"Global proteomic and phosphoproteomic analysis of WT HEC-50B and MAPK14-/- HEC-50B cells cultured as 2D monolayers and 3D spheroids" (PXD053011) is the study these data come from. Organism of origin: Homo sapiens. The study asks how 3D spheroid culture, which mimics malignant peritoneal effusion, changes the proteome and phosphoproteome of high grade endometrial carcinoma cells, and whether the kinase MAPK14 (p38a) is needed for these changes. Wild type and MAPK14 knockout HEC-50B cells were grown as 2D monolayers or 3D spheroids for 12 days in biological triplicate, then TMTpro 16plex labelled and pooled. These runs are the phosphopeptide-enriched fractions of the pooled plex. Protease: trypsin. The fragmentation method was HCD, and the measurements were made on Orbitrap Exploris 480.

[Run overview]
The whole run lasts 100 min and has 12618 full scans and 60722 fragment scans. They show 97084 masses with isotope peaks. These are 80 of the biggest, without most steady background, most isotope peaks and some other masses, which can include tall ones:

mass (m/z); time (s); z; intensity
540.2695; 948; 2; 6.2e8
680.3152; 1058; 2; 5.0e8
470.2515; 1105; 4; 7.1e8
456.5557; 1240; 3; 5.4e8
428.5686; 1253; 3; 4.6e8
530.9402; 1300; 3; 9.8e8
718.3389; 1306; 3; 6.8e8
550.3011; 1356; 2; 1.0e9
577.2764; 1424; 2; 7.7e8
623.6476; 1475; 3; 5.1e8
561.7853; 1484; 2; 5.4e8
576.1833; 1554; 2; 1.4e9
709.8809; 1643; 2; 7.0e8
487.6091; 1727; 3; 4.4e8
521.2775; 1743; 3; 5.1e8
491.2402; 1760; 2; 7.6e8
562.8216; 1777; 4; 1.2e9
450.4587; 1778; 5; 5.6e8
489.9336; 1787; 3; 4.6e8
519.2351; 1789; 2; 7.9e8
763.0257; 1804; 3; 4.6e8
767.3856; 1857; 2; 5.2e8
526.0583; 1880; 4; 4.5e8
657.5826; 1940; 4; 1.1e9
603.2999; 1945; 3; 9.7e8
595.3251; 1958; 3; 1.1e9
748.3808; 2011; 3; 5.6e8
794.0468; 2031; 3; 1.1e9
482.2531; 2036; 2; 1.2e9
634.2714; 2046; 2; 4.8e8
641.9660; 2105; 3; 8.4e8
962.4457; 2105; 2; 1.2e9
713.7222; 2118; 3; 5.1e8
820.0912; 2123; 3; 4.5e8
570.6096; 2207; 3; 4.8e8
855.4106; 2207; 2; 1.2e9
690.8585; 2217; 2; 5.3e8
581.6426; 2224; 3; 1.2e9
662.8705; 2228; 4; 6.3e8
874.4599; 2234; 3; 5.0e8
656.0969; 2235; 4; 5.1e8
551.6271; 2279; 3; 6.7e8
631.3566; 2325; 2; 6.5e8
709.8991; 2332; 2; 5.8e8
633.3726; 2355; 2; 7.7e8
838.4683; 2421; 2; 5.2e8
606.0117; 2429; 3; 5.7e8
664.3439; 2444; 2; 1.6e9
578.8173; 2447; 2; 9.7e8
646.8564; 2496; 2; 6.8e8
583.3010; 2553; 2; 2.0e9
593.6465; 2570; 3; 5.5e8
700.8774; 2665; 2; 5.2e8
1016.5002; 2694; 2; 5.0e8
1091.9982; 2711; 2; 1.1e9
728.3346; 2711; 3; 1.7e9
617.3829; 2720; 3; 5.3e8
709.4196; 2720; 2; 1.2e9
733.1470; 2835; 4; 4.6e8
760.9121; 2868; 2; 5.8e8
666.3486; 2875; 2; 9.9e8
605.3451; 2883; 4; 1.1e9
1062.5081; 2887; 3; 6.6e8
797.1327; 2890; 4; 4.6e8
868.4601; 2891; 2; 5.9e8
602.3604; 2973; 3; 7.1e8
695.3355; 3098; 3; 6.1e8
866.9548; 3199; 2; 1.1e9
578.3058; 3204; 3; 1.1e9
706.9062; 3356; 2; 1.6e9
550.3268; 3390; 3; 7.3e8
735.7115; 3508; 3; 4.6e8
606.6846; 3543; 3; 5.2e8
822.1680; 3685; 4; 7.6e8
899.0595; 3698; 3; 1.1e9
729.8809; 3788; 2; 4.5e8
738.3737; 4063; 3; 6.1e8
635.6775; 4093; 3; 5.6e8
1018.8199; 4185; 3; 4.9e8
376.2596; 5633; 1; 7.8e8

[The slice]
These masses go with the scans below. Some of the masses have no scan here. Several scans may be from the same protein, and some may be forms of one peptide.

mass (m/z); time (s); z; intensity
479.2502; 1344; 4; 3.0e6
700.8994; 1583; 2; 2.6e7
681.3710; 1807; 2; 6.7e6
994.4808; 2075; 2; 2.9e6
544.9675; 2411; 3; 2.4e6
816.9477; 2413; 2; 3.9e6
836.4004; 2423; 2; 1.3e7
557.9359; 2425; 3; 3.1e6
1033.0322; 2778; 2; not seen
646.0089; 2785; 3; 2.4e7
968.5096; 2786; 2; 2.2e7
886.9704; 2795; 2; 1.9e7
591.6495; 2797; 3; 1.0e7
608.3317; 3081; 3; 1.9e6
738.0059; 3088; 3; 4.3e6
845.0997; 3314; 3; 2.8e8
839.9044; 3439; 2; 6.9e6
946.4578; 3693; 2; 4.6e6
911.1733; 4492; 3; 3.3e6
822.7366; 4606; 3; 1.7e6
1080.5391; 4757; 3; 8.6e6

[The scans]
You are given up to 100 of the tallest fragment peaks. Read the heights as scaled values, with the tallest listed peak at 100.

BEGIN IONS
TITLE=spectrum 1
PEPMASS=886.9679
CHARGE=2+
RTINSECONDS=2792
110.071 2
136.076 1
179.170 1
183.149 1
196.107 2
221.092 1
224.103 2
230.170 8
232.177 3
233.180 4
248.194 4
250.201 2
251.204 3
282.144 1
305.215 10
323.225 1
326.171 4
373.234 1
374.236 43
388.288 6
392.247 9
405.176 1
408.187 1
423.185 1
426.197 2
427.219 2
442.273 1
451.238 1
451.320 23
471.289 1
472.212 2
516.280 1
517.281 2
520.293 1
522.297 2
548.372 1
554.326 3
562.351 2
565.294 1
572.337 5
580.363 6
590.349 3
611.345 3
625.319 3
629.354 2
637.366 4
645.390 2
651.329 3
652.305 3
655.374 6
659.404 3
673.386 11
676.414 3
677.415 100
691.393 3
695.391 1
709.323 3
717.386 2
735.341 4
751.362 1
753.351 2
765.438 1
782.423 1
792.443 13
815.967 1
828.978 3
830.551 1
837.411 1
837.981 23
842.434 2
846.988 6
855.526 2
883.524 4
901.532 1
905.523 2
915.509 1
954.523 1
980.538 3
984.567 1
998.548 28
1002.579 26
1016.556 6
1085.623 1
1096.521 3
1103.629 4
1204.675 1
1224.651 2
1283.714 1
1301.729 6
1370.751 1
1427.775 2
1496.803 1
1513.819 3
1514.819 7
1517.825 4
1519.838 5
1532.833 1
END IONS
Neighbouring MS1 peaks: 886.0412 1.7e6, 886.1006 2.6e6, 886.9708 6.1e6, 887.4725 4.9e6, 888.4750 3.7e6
Likeliest peptide: (tmtpro)-S(ph)PTTPIDPEK(tmtpro), 0.99
From: Calmodulin-regulated spectrin-associated protein 2 (CAMSAP2, Q08AD1)
Fragment annotation:
- 305.215: intact tag
- 326.171: int. PID
- 427.219: int. TPID
- 451.320: y(1)+
- 471.289: b(2)-H3PO4+
- 472.212: b(1)+
- 562.351: y(2)-H2O+
- 572.337: b(3)-H3PO4+
- 580.363: y(2)+
- 625.319: int. PTTPID
- 652.305: b(3)-H2O+
- 659.404: y(3)-H2O+
- 673.386: b(4)-H3PO4+
- 677.415: y(3)+
- 753.351: b(4)-H2O+
- 792.443: y(4)+
- 837.981: precursor-H3PO4++
- 883.524: b(6)-H3PO4+
- 905.523: y(5)+
- 984.567: y(6)-H2O+
- 998.548: b(7)-H3PO4+
- 1002.579: y(6)+
- 1085.623: y(7)-H2O+
- 1096.521: b(7)+
- 1103.629: y(7)+
- 1204.675: y(8)+
- 1224.651: b(9)-H3PO4+
- 1283.714: y(9)-H2O+
- 1301.729: y(9)+

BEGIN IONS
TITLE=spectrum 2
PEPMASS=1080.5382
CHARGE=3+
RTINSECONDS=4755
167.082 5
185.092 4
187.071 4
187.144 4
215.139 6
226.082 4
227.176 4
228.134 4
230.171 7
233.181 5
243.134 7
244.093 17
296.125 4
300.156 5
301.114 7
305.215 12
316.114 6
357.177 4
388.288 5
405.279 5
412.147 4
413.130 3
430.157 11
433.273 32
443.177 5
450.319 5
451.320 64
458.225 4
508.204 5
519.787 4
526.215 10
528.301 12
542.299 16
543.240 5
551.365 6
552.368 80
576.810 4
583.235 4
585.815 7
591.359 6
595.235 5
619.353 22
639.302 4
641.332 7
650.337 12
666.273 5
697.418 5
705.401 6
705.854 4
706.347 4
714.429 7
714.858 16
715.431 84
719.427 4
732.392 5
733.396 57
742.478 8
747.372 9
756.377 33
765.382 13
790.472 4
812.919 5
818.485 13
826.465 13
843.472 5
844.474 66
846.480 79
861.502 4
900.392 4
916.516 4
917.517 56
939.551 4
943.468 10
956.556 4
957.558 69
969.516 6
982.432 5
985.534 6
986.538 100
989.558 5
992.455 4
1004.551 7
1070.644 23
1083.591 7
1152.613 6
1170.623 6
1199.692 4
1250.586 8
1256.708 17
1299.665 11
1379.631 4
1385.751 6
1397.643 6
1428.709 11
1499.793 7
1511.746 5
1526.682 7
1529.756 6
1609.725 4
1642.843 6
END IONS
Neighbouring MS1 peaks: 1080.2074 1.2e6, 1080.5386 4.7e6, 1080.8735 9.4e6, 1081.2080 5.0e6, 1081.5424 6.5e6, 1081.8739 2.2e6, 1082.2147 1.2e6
Likeliest peptide: (tmtpro)-QWNLAS(ph)PSEETLNEGEILEYTK(tmtpro), 0.98
From: Calmodulin-regulated spectrin-associated protein 2 (CAMSAP2, Q08AD1)
Fragment annotation:
- 167.082: int. PS-H2O
- 185.092: int. PS
- 187.071: int. EG
- 187.144: int. TL-CO
- 215.139: int. TL
- 226.082: int. NE-H2O
- 227.176: int. IL
- 228.134: int. NL
- 243.134: int. EI
- 244.093: int. NE
- 300.156: int. GEI
- 301.114: int. NEG
- 305.215: intact tag
- 316.114: int. EGE
- 357.177: int. LNE
- 405.279: a(1)+
- 430.157: int. NEGE
- 433.273: b(1)+
- 443.177: int. PSEE
- 451.320: y(1)+
- 458.225: int. ETLN
- 552.368: y(2)+
- 591.359: a(2)+
- 619.353: b(2)+
- 697.418: y(3)-H2O+
- 705.401: a(3)+
- 715.431: y(3)+
- 733.396: b(3)+
- 818.485: a(4)+
- 826.465: y(4)-H2O+
- 844.474: y(4)+
- 846.480: b(4)+
- 917.517: b(5)+
- 939.551: y(5)-H2O+
- 957.558: y(5)+
- 986.538: b(6)-H3PO4+
- 1070.644: y(6)+
- 1083.591: b(7)-H3PO4+
- 1170.623: b(8)-H3PO4+
- 1199.692: y(7)+
- 1250.586: b(8)-H2O+
- 1256.708: y(8)+
- 1299.665: b(9)-H3PO4+
- 1379.631: b(9)-H2O+
- 1385.751: y(9)+
- 1397.643: b(9)+
- 1428.709: b(10)-H3PO4+
- 1499.793: y(10)+
- 1526.682: b(10)+
- 1529.756: b(11)-H3PO4+
- 1609.725: b(11)-H2O+
- 1642.843: b(12)-H3PO4+

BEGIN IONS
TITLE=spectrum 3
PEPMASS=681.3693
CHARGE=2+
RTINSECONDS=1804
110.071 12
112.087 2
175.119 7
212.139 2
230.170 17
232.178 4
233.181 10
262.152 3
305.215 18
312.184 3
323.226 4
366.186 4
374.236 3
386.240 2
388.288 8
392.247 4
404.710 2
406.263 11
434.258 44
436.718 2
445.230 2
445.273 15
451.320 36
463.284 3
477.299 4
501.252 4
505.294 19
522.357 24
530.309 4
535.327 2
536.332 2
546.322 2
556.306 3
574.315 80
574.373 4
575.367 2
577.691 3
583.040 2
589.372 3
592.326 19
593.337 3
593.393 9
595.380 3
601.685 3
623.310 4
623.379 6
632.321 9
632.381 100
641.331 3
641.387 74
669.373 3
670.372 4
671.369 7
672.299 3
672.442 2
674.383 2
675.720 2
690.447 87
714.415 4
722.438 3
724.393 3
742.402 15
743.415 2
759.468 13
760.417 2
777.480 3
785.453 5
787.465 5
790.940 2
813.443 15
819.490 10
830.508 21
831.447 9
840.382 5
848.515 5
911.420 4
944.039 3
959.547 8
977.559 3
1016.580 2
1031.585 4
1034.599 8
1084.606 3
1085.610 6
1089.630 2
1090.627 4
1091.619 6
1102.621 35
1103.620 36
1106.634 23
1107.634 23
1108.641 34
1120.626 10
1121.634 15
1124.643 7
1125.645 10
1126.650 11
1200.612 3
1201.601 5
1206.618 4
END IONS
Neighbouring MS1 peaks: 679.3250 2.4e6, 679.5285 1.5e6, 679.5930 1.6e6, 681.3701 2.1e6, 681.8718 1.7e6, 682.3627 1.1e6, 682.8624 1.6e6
Likeliest peptide: (tmtpro)-EAS(ph)PAAK(tmtpro), 0.99
From: E3 ubiquitin-protein ligase RAD18 (RAD18, Q9NS91)
Fragment annotation:
- 305.215: intact tag
- 406.263: a(1)+
- 434.258: b(1)+
- 451.320: y(1)+
- 477.299: a(2)+
- 505.294: b(2)+
- 522.357: y(2)+
- 574.315: b(3)-H3PO4+
- 593.393: y(3)+
- 632.381: precursor-H3PO4++
- 671.369: b(4)-H3PO4+
- 672.299: b(3)+
- 690.447: y(4)+
- 742.402: b(5)-H3PO4+
- 759.468: y(5)-H3PO4+
- 813.443: b(6)-H3PO4+
- 830.508: y(6)-H3PO4+
- 840.382: b(5)+
- 911.420: b(6)+

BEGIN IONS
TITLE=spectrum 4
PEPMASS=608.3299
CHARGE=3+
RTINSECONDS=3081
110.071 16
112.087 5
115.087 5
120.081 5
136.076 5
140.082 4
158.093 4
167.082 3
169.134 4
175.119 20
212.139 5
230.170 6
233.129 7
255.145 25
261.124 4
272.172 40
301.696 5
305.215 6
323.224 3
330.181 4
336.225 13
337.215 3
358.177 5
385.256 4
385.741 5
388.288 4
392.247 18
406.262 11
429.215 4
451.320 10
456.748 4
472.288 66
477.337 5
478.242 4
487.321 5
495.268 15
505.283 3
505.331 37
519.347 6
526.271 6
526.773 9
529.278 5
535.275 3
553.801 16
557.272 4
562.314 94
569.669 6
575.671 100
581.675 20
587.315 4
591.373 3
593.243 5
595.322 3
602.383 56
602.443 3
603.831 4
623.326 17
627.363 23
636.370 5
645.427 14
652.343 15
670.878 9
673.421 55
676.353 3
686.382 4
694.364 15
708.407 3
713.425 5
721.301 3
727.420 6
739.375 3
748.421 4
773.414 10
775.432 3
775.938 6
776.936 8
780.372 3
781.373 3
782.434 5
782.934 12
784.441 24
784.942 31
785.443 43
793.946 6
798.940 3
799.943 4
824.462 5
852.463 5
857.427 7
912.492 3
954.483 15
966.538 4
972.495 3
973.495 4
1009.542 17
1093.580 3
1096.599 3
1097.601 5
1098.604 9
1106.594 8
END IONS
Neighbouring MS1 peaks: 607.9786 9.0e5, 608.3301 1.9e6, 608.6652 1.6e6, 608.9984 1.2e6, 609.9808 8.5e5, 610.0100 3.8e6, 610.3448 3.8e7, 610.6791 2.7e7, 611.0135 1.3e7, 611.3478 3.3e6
Likeliest peptide: (tmtpro)-TLT(ph)PPRSVDSLPR, 0.99
From: Calmodulin-regulated spectrin-associated protein 2 (CAMSAP2, Q08AD1)
Fragment annotation:
- 112.087: imm R-NH3
- 158.093: y(1)-NH3+
- 175.119: y(1)+
- 255.145: y(2)-NH3+
- 272.172: y(2)+
- 305.215: intact tag
- 385.256: y(3)+
- 406.262: b(1)+
- 456.748: y(8)-NH3++
- 472.288: y(4)+
- 519.347: b(2)+
- 553.801: y(10)-NH3++
- 562.314: y(10)++
- 575.671: precursor-H3PO4+++
- 587.315: y(5)+
- 602.383: b(3)-H3PO4+
- 603.831: y(11)-H3PO4++
- 627.363: b(9)-H3PO4++
- 652.343: int. PPRSVD
- 670.878: b(10)-H3PO4++
- 676.353: b(9)++
- 686.382: y(6)+
- 727.420: b(11)-H3PO4++
- 773.414: y(7)+
- 912.492: y(8)-NH3+
- 1009.542: y(9)-NH3+
- 1106.594: y(10)-NH3+

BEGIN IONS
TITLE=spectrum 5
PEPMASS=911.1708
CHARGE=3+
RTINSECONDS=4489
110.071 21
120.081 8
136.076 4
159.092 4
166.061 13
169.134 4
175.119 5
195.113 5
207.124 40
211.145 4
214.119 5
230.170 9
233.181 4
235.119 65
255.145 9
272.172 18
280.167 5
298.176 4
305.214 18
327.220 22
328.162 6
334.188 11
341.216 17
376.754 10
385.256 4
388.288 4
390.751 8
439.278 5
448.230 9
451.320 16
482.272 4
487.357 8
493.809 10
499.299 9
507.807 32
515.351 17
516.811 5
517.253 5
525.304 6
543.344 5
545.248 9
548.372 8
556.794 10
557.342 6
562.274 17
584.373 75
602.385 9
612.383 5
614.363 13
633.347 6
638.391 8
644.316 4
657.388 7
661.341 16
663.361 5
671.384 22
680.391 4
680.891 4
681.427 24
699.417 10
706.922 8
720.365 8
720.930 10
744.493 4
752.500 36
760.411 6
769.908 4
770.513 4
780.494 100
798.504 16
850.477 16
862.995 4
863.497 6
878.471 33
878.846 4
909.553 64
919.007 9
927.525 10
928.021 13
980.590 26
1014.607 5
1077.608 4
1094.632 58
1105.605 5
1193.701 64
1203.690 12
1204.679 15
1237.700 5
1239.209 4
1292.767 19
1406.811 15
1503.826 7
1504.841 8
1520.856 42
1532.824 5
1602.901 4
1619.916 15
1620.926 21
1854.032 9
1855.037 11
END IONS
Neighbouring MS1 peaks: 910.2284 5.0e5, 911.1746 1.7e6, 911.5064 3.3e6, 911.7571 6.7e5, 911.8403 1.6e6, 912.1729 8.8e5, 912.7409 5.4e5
Likeliest peptide: (tmtpro)-PLS(ph)PVPHVNNVVNAPLSINIPR, 0.99
From: Serine/threonine-protein phosphatase 2A regulatory subunit B'' subunit alpha (PPP2R3A, Q06190)
Fragment annotation:
- 110.071: imm H
- 175.119: y(1)+
- 207.124: int. PH-CO
- 211.145: int. PL
- 214.119: int. VN
- 235.119: int. PH
- 255.145: y(2)-NH3+
- 272.172: y(2)+
- 280.167: int. PLS-H2O
- 298.176: int. PLS
- 305.214: intact tag
- 328.162: int. VNN
- 334.188: int. VPH
- 341.216: int. INI
- 385.256: y(3)+
- 448.230: int. PHVN
- 482.272: y(4)-NH3+
- 487.357: a(2)+
- 499.299: y(4)+
- 507.807: b(7)-H3PO4++
- 515.351: b(2)+
- 525.304: int. PLSIN
- 556.794: b(7)++
- 557.342: b(8)-H3PO4++
- 562.274: int. PHVNN
- 584.373: b(3)-H3PO4+
- 612.383: y(5)+
- 614.363: b(9)-H3PO4++
- 638.391: int. PLSINI
- 661.341: int. PHVNNV
- 671.384: b(10)-H3PO4++
- 681.427: b(4)-H3PO4+
- 699.417: y(6)+
- 769.908: b(11)++
- 780.494: b(5)-H3PO4+
- 850.477: a(5)+
- 862.995: b(14)-H3PO4++
- 863.497: b(14)-H3PO4++ 13C
- 878.471: b(5)+
- 909.553: y(8)+
- 919.007: y(17)-NH3++
- 927.525: y(17)++
- 928.021: y(17)++ 13C
- 980.590: y(9)+
- 1014.607: b(7)-H3PO4+
- 1077.608: y(10)-NH3+
- 1094.632: y(10)+
- 1193.701: y(11)+
- 1292.767: y(12)+
- 1406.811: y(13)+
- 1503.826: y(14)-NH3+
- 1504.841: y(14)-NH3+ 13C
- 1520.856: y(14)+
- 1602.901: y(15)-NH3+
- 1619.916: y(15)+
- 1620.926: y(15)+ 13C
- 1854.032: y(17)+
- 1855.037: y(17)+ 13C

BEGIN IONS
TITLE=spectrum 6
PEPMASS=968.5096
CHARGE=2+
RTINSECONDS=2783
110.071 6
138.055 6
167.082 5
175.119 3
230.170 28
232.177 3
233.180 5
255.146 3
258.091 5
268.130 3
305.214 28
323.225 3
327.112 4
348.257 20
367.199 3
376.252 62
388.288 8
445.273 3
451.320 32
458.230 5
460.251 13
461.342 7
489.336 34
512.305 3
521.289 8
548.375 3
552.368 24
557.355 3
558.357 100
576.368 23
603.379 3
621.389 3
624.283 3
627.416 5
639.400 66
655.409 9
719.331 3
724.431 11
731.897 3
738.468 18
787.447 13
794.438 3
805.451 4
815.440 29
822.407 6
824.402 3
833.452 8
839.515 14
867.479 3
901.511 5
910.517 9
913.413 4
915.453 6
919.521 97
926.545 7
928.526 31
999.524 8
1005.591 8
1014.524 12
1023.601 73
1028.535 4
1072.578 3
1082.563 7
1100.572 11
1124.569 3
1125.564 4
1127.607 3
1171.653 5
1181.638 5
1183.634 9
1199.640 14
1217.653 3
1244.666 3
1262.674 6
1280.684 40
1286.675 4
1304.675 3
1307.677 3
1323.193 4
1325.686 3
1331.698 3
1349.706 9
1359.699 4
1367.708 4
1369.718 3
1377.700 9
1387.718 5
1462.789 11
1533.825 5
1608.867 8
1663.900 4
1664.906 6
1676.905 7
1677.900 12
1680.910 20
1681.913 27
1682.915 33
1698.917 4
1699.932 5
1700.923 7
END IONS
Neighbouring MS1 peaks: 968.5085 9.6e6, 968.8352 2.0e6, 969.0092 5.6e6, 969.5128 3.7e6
Likeliest peptide: (tmtpro)-ALS(ph)PC(cam)PSTVSTK(tmtpro), 0.99
From: Calmodulin-regulated spectrin-associated protein 2 (CAMSAP2, Q08AD1)
Fragment annotation:
- 258.091: int. PC(cam)
- 305.214: intact tag
- 348.257: a(1)+
- 376.252: b(1)+
- 451.320: y(1)+
- 461.342: a(2)+
- 489.336: b(2)+
- 512.305: y(7)++
- 552.368: y(2)+
- 558.357: b(3)-H3PO4+
- 621.389: y(3)-H2O+
- 639.400: y(3)+
- 655.409: b(4)-H3PO4+
- 731.897: y(11)-H3PO4++
- 738.468: y(4)+
- 815.440: b(5)-H3PO4+
- 839.515: y(5)+
- 913.413: b(5)+
- 919.521: precursor-H3PO4++
- 926.545: y(6)+
- 999.524: b(7)-H3PO4+
- 1005.591: y(7)-H2O+
- 1023.601: y(7)+
- 1100.572: b(8)-H3PO4+
- 1183.634: y(8)+
- 1199.640: b(9)-H3PO4+
- 1262.674: y(9)-H2O+
- 1280.684: y(9)+
- 1286.675: b(10)-H3PO4+
- 1349.706: y(10)-H3PO4+
- 1387.718: b(11)-H3PO4+
- 1462.789: y(11)-H3PO4+

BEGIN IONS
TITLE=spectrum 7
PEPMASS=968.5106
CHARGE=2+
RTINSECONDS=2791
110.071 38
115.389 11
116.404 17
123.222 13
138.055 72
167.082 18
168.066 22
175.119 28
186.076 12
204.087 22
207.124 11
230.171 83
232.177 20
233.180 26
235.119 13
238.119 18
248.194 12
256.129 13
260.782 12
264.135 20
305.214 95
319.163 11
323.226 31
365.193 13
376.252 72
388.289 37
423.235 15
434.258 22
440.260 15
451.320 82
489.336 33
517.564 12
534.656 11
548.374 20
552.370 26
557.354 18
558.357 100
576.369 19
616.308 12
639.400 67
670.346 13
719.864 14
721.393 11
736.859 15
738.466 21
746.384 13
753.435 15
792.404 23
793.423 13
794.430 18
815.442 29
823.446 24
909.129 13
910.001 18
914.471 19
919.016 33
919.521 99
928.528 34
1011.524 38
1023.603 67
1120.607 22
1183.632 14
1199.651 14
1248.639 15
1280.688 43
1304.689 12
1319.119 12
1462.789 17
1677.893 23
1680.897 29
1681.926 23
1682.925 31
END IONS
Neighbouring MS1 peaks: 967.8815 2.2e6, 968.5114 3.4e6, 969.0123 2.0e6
Same precursor as scan 6 and at about the same time. Recurring here: scan 6's b(2)+, y(1)+, y(2)+, y(3)+, y(4)+, y(7)+, y(8)+ and y(9)+.
Likeliest peptide: (tmtpro)-ALS(ph)PC(cam)PSTVSTK(tmtpro), 0.99
From: Calmodulin-regulated spectrin-associated protein 2 (CAMSAP2, Q08AD1)
Fragment annotation:
- 305.214: intact tag
- 376.252: b(1)+
- 451.320: y(1)+
- 489.336: b(2)+
- 552.370: y(2)+
- 558.357: b(3)-H3PO4+
- 639.400: y(3)+
- 738.466: y(4)+
- 815.442: b(5)-H3PO4+
- 919.521: precursor-H3PO4++
- 1023.603: y(7)+
- 1183.632: y(8)+
- 1199.651: b(9)-H3PO4+
- 1280.688: y(9)+
- 1462.789: y(11)-H3PO4+

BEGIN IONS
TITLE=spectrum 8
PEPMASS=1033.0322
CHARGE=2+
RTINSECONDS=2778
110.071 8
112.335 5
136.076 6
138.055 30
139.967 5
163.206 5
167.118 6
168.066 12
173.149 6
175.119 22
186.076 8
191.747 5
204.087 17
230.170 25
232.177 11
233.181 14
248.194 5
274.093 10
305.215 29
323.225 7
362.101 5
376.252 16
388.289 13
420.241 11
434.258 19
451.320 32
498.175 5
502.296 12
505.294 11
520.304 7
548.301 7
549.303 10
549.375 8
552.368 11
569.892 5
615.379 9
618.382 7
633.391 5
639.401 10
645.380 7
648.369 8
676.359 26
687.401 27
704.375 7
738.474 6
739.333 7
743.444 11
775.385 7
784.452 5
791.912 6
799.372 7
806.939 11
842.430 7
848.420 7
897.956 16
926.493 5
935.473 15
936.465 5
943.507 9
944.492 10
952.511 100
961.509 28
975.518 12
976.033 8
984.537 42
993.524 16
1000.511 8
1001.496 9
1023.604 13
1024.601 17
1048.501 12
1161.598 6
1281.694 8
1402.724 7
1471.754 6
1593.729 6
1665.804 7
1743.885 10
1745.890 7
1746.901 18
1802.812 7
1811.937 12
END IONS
Compared with scan 7, this peptide measures about 129.04 Da heavier. Shared peaks include that scan's y(1)+, y(2)+, y(3)+, y(4)+ and y(7)+. Moved by the same mass: that scan's b(1)+ to 505.294 (b(2)+ here), b(2)+ to 618.382 (b(3)+ here).
Likeliest peptide: (tmtpro)-EALS(ph)PC(cam)PSTVSTK(tmtpro), 0.99
From: Calmodulin-regulated spectrin-associated protein 2 (CAMSAP2, Q08AD1)
Fragment annotation:
- 305.215: intact tag
- 434.258: b(1)+
- 451.320: y(1)+
- 505.294: b(2)+
- 552.368: y(2)+
- 618.382: b(3)+
- 639.401: y(3)+
- 687.401: b(4)-H3PO4+
- 738.474: y(4)+
- 784.452: b(5)-H3PO4+
- 944.492: b(6)-H3PO4+
- 1023.604: y(7)+

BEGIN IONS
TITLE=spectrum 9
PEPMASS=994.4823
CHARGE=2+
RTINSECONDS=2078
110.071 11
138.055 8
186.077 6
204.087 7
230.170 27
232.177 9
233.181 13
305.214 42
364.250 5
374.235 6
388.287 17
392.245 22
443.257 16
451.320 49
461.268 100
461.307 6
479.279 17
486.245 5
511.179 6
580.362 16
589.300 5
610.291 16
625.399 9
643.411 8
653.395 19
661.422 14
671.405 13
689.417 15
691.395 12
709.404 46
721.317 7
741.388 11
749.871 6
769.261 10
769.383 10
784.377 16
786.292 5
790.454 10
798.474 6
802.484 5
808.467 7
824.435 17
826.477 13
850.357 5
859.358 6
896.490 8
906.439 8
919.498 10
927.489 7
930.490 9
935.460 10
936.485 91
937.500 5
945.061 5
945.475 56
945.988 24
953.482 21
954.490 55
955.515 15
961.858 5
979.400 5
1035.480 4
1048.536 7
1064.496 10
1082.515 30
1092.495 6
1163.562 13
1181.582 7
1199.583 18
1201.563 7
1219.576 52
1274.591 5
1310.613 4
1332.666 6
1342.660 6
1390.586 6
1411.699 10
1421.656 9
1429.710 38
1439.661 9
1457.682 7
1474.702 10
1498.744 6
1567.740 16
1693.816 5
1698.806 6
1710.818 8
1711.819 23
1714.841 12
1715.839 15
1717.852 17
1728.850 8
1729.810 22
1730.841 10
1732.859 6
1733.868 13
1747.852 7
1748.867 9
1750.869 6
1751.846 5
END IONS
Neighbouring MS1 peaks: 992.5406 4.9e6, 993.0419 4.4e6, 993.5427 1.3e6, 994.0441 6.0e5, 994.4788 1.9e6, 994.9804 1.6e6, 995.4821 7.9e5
Likeliest peptide: (tmtpro)-SS(ph)PIHEEDEEK(tmtpro), 0.99
From: E3 ubiquitin-protein ligase MGRN1 (MGRN1, O60291)
Fragment annotation:
- 110.071: imm H
- 305.214: intact tag
- 364.250: a(1)+
- 392.245: b(1)+
- 451.320: y(1)+
- 461.268: b(2)-H3PO4+
- 511.179: int. HEED
- 580.362: y(2)+
- 610.291: y(7)++
- 671.405: b(4)-H3PO4+
- 691.395: y(3)-H2O+
- 709.404: y(3)+
- 721.317: int. PIHEED
- 741.388: a(4)+
- 749.871: y(10)-H3PO4++
- 769.383: b(4)+
- 808.467: b(5)-H3PO4+
- 824.435: y(4)+
- 906.439: b(5)+
- 935.460: y(5)-H2O+
- 937.500: b(6)-H3PO4+
- 953.482: y(5)+
- 1035.480: b(6)+
- 1064.496: y(6)-H2O+
- 1082.515: y(6)+
- 1181.582: b(8)-H3PO4+
- 1201.563: y(7)-H2O+
- 1219.576: y(7)+
- 1310.613: b(9)-H3PO4+
- 1332.666: y(8)+
- 1390.586: b(9)-H2O+
- 1411.699: y(9)-H2O+
- 1429.710: y(9)+
- 1439.661: b(10)-H3PO4+
- 1498.744: y(10)-H3PO4+

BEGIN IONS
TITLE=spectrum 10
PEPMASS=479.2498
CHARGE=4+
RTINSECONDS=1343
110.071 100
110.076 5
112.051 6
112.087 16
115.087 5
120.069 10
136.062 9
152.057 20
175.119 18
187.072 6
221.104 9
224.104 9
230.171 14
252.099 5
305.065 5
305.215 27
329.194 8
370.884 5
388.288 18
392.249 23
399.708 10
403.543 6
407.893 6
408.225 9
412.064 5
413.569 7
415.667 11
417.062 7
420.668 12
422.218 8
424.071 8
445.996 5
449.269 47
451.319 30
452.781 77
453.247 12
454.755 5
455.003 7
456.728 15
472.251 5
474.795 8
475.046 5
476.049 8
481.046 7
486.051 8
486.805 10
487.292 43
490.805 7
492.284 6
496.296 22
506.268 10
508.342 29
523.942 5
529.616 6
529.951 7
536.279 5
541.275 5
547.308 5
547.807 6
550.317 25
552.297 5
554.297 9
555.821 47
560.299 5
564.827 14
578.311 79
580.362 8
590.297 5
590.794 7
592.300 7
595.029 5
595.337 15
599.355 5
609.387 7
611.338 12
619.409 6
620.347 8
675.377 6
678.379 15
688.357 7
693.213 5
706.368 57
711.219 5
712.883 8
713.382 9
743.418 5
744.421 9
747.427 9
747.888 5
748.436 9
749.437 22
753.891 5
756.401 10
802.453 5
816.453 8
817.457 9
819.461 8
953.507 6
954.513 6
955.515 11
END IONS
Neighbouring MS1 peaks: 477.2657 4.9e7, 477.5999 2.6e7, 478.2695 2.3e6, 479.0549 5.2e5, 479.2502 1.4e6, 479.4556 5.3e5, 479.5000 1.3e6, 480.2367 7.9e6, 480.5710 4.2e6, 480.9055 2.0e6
Likeliest peptide: (tmtpro)-SGEQHS(ph)PAREK(tmtpro), 0.99
From: Coiled-coil domain-containing protein 92 (CCDC92, Q53HC0)
Fragment annotation:
- 110.071: imm H
- 112.087: imm R-NH3
- 187.072: int. GE
- 305.065: int. HS(ph)
- 305.215: intact tag
- 392.249: b(1)+
- 403.543: y(7)+++
- 422.218: b(5)++
- 449.269: b(2)+
- 451.319: y(1)+
- 452.781: y(5)++
- 454.755: precursor-H3PO4++++
- 455.003: precursor-H3PO4++++ 13C
- 456.728: b(6)-H3PO4++
- 487.292: y(6)-H3PO4++
- 536.279: y(6)++
- 550.317: a(3)+
- 555.821: y(7)-H3PO4++
- 560.299: b(3)-H2O+
- 578.311: b(3)+
- 580.362: y(2)+
- 678.379: a(4)+
- 688.357: b(4)-H2O+
- 706.368: b(4)+
- 712.883: y(10)-H3PO4++
- 713.382: y(10)-H3PO4++ 13C

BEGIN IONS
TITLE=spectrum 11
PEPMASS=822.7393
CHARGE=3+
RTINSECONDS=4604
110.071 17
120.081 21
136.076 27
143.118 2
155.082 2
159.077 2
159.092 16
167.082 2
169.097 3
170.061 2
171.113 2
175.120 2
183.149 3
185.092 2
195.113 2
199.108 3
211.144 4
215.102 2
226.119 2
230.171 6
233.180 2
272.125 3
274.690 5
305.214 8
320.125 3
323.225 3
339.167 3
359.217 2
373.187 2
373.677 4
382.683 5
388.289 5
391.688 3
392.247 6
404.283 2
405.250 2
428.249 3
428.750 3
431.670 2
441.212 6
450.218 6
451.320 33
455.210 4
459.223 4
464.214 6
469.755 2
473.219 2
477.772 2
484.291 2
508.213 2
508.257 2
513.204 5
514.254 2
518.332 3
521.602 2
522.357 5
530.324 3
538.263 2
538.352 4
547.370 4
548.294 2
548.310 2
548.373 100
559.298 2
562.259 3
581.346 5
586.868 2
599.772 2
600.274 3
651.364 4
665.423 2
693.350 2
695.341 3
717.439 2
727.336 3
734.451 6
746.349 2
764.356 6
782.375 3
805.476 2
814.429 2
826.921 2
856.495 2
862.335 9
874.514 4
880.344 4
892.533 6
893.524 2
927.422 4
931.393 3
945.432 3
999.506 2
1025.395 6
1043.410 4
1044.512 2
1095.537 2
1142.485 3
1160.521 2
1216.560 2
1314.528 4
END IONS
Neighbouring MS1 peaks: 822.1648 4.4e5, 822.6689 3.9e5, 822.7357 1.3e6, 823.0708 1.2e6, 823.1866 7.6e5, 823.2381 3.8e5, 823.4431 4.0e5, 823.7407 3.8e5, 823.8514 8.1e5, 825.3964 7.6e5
Likeliest peptide: (tmtpro)-SSS(ph)M(ox)SYVDGFIGTWPK(tmtpro), 0.55; or (tmtpro)-SS(ph)SM(ox)SYVDGFIGTWPK(tmtpro), 0.40
Same sequence; the site is what is uncertain.
From: Calmodulin-regulated spectrin-associated protein 2 (CAMSAP2, Q08AD1)
Fragment annotation under the best match:
- 120.081: imm F
- 136.076: imm Y
- 143.118: int. IG-CO
- 159.077: int. GT
- 159.092: imm W
- 171.113: int. IG
- 215.102: int. VD
- 272.125: int. VDG
- 274.690: y(2)++
- 305.214: intact tag
- 320.125: int. DGF
- 359.217: y(3)-NH3++
- 392.247: b(1)+
- 451.320: y(1)+
- 548.373: y(2)+
- 695.341: b(4)-H3PO4+
- 734.451: y(3)+
- 782.375: b(5)-H3PO4+
- 862.335: b(5)-H2O+
- 874.514: y(5)-H2O+
- 880.344: b(5)+
- 945.432: b(6)-H3PO4+
- 1025.395: b(6)-H2O+
- 1043.410: b(6)+
- 1142.485: b(7)+
- 1216.560: b(9)-H3PO4+
- 1314.528: b(9)+

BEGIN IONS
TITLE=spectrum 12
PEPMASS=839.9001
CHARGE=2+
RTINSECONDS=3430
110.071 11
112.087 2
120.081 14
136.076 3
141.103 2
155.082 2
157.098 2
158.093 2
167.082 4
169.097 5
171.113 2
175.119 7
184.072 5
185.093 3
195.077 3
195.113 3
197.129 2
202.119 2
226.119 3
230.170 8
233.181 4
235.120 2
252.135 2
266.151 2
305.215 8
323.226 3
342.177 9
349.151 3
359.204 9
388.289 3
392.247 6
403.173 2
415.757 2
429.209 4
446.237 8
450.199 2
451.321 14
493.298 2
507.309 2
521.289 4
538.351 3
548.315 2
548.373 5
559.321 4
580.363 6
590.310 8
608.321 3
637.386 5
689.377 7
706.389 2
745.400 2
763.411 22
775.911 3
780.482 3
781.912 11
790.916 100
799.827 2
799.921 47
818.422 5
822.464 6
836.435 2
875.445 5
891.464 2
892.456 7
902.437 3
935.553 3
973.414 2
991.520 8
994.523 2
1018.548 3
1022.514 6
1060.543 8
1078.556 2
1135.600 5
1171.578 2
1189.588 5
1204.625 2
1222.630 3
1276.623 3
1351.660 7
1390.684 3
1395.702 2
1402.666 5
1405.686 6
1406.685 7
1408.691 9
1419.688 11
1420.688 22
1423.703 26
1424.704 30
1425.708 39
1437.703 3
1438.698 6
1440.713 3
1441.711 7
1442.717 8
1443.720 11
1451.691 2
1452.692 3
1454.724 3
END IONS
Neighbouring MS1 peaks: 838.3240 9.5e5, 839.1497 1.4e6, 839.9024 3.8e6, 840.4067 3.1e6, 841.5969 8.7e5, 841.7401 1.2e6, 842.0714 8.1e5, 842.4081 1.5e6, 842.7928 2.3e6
Likeliest peptide: (tmtpro)-SES(ph)VEGFLSPSR, 0.90
From: Calmodulin-regulated spectrin-associated protein 2 (CAMSAP2, Q08AD1)
Fragment annotation:
- 112.087: imm R-NH3
- 120.081: imm F
- 158.093: y(1)-NH3+
- 175.119: y(1)+
- 305.215: intact tag
- 342.177: y(3)-NH3+
- 359.204: y(3)+
- 392.247: b(1)+
- 429.209: y(4)-NH3+
- 446.237: y(4)+
- 493.298: a(2)+
- 521.289: b(2)+
- 559.321: y(5)+
- 590.310: b(3)-H3PO4+
- 689.377: b(4)-H3PO4+
- 706.389: y(6)+
- 745.400: y(7)-H2O+
- 763.411: y(7)+
- 790.916: precursor-H3PO4++
- 818.422: b(5)-H3PO4+
- 875.445: b(6)-H3PO4+
- 892.456: y(8)+
- 973.414: b(6)+
- 991.520: y(9)+
- 1022.514: b(7)-H3PO4+
- 1060.543: y(10)-H3PO4+
- 1135.600: b(8)-H3PO4+
- 1189.588: y(11)-H3PO4+
- 1222.630: b(9)-H3PO4+

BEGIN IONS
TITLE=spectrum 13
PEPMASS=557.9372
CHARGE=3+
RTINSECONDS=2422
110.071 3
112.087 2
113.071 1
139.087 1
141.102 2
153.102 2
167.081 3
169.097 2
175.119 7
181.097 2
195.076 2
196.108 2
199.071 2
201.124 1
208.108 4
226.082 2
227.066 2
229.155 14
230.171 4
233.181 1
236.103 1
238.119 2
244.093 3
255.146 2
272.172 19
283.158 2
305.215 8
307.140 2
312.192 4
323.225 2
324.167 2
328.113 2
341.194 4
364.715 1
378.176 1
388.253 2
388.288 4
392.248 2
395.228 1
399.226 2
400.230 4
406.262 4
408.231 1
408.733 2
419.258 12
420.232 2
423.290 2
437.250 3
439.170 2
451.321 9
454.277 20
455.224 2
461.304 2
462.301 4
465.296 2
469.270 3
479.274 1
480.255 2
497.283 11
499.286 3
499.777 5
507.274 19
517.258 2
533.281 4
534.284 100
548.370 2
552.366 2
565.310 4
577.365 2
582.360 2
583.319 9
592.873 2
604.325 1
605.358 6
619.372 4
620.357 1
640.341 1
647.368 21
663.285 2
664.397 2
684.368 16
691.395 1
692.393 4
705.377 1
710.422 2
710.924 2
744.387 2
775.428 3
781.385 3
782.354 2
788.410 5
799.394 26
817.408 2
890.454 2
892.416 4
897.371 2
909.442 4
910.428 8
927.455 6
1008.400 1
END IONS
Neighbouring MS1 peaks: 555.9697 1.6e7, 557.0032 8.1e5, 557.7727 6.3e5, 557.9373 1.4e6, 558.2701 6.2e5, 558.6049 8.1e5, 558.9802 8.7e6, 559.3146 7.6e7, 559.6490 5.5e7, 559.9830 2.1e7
Likeliest peptide: (tmtpro)-NDLQDTEIS(ph)PR, 0.99
From: E3 ubiquitin-protein ligase RAD18 (RAD18, Q9NS91)
Fragment annotation:
- 112.087: imm R-NH3
- 175.119: y(1)+
- 244.093: int. QD
- 255.146: y(2)-NH3+
- 272.172: y(2)+
- 305.215: intact tag
- 341.194: y(3)-H3PO4+
- 419.258: b(1)+
- 439.170: y(3)+
- 454.277: y(4)-H3PO4+
- 517.258: b(2)-NH3+
- 534.284: b(2)+
- 583.319: y(5)-H3PO4+
- 619.372: a(3)+
- 647.368: b(3)+
- 663.285: y(5)-H2O+
- 684.368: y(6)-H3PO4+
- 775.428: b(4)+
- 799.394: y(7)-H3PO4+
- 890.454: b(5)+
- 897.371: y(7)+
- 927.455: y(8)-H3PO4+
- 1008.400: y(8)-NH3+

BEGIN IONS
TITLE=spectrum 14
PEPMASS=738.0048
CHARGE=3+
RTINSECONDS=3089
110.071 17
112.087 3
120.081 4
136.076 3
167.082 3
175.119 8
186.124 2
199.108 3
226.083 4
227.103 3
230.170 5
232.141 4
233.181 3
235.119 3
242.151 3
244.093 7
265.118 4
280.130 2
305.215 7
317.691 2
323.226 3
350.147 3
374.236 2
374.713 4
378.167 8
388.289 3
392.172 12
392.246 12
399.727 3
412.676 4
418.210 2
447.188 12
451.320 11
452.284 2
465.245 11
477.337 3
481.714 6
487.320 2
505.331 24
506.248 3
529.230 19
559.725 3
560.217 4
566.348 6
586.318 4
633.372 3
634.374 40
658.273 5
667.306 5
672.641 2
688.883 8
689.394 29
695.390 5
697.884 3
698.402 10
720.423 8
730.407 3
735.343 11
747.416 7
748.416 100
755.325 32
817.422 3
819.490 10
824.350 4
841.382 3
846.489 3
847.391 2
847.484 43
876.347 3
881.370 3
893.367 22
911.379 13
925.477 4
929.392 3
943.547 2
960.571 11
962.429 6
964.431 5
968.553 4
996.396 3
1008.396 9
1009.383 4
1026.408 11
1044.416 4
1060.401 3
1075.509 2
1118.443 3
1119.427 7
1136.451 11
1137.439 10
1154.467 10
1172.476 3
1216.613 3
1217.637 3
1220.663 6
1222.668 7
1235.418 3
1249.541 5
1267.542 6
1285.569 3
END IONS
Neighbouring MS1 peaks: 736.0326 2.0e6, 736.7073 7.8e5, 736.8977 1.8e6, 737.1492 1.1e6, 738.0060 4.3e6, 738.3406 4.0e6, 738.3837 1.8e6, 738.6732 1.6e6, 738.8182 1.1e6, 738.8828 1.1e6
Likeliest peptide: (tmtpro)-SIENVLQDSS(ph)PEHC(cam)GR, 0.98
From: E3 ubiquitin-protein ligase MGRN1 (MGRN1, O60291)
Fragment annotation:
- 110.071: imm H
- 112.087: imm R-NH3
- 175.119: y(1)+
- 199.108: int. PE-CO
- 226.083: int. EN-H2O
- 227.103: int. PE
- 232.141: y(2)+
- 242.151: int. LQ
- 244.093: int. EN
- 265.118: y(4)++
- 305.215: intact tag
- 378.167: y(6)++
- 392.172: y(3)+
- 392.246: b(1)+
- 412.676: y(7)-H3PO4++
- 477.337: a(2)+
- 487.320: b(2)-H2O+
- 505.331: b(2)+
- 529.230: y(4)+
- 634.374: b(3)+
- 658.273: y(5)+
- 720.423: a(4)+
- 730.407: b(4)-H2O+
- 748.416: b(4)+
- 755.325: y(6)+
- 819.490: a(5)+
- 824.350: y(7)-H3PO4+
- 847.484: b(5)+
- 911.379: y(8)-H3PO4+
- 943.547: b(6)-NH3+
- 960.571: b(6)+
- 1026.408: y(9)-H3PO4+
- 1154.467: y(10)-H3PO4+
- 1235.418: y(10)-NH3+
- 1267.542: y(11)-H3PO4+

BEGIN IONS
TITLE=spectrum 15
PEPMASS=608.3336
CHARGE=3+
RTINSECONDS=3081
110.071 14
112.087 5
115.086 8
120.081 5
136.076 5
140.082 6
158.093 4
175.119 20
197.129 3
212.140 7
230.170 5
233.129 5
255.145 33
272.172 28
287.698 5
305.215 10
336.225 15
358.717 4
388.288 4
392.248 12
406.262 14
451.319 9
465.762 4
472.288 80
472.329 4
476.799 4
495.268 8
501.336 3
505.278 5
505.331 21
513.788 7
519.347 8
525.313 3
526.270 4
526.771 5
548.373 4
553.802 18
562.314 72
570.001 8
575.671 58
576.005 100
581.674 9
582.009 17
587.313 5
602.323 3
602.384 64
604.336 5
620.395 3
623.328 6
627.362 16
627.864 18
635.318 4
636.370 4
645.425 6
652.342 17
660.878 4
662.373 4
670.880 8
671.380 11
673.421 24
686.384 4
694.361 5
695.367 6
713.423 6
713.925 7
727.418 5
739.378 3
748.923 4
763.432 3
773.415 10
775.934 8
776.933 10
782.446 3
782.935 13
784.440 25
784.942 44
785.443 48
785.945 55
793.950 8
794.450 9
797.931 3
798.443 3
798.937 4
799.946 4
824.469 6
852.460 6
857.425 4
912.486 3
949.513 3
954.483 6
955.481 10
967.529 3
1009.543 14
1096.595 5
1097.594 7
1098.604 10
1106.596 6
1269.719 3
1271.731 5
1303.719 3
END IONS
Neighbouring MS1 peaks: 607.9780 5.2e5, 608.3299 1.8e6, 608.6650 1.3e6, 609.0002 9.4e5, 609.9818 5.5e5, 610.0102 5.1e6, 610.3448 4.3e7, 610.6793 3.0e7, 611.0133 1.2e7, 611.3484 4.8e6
Same precursor as scan 4 and at about the same time. The peaks in common include that scan's b(2)+, y(1)+, y(2)+, y(4)+, y(5)+, y(6)+, y(7)+ and y(10)++.
Likeliest peptide: (tmtpro)-TLT(ph)PPRSVDSLPR, 0.90
From: Calmodulin-regulated spectrin-associated protein 2 (CAMSAP2, Q08AD1)
Fragment annotation:
- 112.087: imm R-NH3
- 158.093: y(1)-NH3+
- 175.119: y(1)+
- 255.145: y(2)-NH3+
- 272.172: y(2)+
- 305.215: intact tag
- 406.262: b(1)+
- 472.288: y(4)+
- 476.799: b(6)-H3PO4++
- 501.336: b(2)-H2O+
- 505.278: y(9)-NH3++
- 513.788: y(9)++
- 519.347: b(2)+
- 553.802: y(10)-NH3++
- 562.314: y(10)++
- 575.671: precursor-H3PO4+++
- 576.005: precursor-H3PO4+++ 13C
- 587.313: y(5)+
- 602.323: precursor-H2O+++
- 602.384: b(3)-H3PO4+
- 627.362: b(9)-H3PO4++
- 627.864: b(9)-H3PO4++ 13C
- 652.342: int. PPRSVD
- 670.880: b(10)-H3PO4++
- 671.380: b(10)-H3PO4++ 13C
- 686.384: y(6)+
- 727.418: b(11)-H3PO4++
- 773.415: y(7)+
- 912.486: y(8)-NH3+
- 1009.543: y(9)-NH3+
- 1106.596: y(10)-NH3+

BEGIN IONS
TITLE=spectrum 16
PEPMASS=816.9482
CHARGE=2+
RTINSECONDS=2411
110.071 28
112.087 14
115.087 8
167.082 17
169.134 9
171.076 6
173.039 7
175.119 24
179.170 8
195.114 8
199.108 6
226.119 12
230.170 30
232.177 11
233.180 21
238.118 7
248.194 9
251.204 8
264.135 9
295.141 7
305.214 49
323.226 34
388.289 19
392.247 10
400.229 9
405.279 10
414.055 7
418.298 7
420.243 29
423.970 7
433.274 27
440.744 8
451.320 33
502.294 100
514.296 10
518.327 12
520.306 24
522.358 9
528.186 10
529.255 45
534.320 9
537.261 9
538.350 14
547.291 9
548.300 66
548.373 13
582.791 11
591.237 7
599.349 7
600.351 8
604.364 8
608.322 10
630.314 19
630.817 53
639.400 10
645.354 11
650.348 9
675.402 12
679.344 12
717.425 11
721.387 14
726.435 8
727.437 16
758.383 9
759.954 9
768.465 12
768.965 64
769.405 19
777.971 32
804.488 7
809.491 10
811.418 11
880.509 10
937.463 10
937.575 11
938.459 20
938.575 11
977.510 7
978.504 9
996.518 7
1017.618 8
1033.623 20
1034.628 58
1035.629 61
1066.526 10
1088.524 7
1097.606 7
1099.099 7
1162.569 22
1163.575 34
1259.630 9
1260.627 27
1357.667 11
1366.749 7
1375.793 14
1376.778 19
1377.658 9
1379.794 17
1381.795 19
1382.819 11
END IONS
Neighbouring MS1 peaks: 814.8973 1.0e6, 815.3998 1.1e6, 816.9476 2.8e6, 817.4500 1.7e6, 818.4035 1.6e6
Likeliest peptide: (tmtpro)-QS(ph)PPISTSK(tmtpro), 0.90
From: Dual specificity protein kinase TTK (TTK, P33981)
Fragment annotation:
- 305.214: intact tag
- 405.279: a(1)+
- 433.274: b(1)+
- 451.320: y(1)+
- 502.294: b(2)-H3PO4+
- 538.350: y(2)+
- 599.349: b(3)-H3PO4+
- 639.400: y(3)+
- 726.435: y(4)+
- 809.491: b(5)-H3PO4+
- 1033.623: y(7)+

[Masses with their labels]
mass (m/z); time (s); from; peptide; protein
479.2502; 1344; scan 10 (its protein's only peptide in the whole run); (tmtpro)-SGEQHS(ph)PAREK(tmtpro); CCDC92 (rests on one peptide)
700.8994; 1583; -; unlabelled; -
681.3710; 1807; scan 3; (tmtpro)-EAS(ph)PAAK(tmtpro); RAD18
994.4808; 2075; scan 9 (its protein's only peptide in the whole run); (tmtpro)-SS(ph)PIHEEDEEK(tmtpro); MGRN1 (rests on one peptide)
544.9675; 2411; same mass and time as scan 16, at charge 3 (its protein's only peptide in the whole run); (tmtpro)-QS(ph)PPISTSK(tmtpro); TTK (rests on one peptide)
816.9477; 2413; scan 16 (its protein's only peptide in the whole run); (tmtpro)-QS(ph)PPISTSK(tmtpro); TTK (rests on one peptide)
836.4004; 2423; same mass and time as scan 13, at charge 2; (tmtpro)-NDLQDTEIS(ph)PR; RAD18
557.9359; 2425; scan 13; (tmtpro)-NDLQDTEIS(ph)PR; RAD18
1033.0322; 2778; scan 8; (tmtpro)-EALS(ph)PC(cam)PSTVSTK(tmtpro); CAMSAP2
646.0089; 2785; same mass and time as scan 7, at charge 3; (tmtpro)-ALS(ph)PC(cam)PSTVSTK(tmtpro); CAMSAP2
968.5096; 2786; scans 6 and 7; (tmtpro)-ALS(ph)PC(cam)PSTVSTK(tmtpro); CAMSAP2
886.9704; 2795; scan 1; (tmtpro)-S(ph)PTTPIDPEK(tmtpro); CAMSAP2
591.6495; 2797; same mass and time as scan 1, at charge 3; (tmtpro)-S(ph)PTTPIDPEK(tmtpro); CAMSAP2
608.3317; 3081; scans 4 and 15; (tmtpro)-TLT(ph)PPRSVDSLPR; CAMSAP2
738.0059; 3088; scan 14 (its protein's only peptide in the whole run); (tmtpro)-SIENVLQDSS(ph)PEHC(cam)GR; MGRN1 (rests on one peptide)
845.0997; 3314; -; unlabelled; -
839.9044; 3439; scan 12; (tmtpro)-SES(ph)VEGFLSPSR; CAMSAP2
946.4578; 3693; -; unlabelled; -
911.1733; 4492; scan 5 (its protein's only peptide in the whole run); (tmtpro)-PLS(ph)PVPHVNNVVNAPLSINIPR; PPP2R3A (rests on one peptide)
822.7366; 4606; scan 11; (tmtpro)-SSS(ph)M(ox)SYVDGFIGTWPK(tmtpro) (site uncertain); CAMSAP2
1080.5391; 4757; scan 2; (tmtpro)-QWNLAS(ph)PSEETLNEGEILEYTK(tmtpro); CAMSAP2

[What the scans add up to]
- Scans 1, 2, 4, 6, 7, 8, 11, 12 and 15: 7 peptides of Calmodulin-regulated spectrin-associated protein 2 (CAMSAP2, Q08AD1). These scans cover residues 414-429, 670-682, 862-893, 1002-1014 and 1311-1322 of its 1489 residues.
- Scans 3 and 13: 2 peptides of E3 ubiquitin-protein ligase RAD18 (RAD18, Q9NS91). These scans cover residues 162-168 and 463-473 of its 495 residues.
- Scans 9 and 14: 2 peptides of E3 ubiquitin-protein ligase MGRN1 (MGRN1, O60291). These scans cover residues 459-469 and 515-530 of its 552 residues.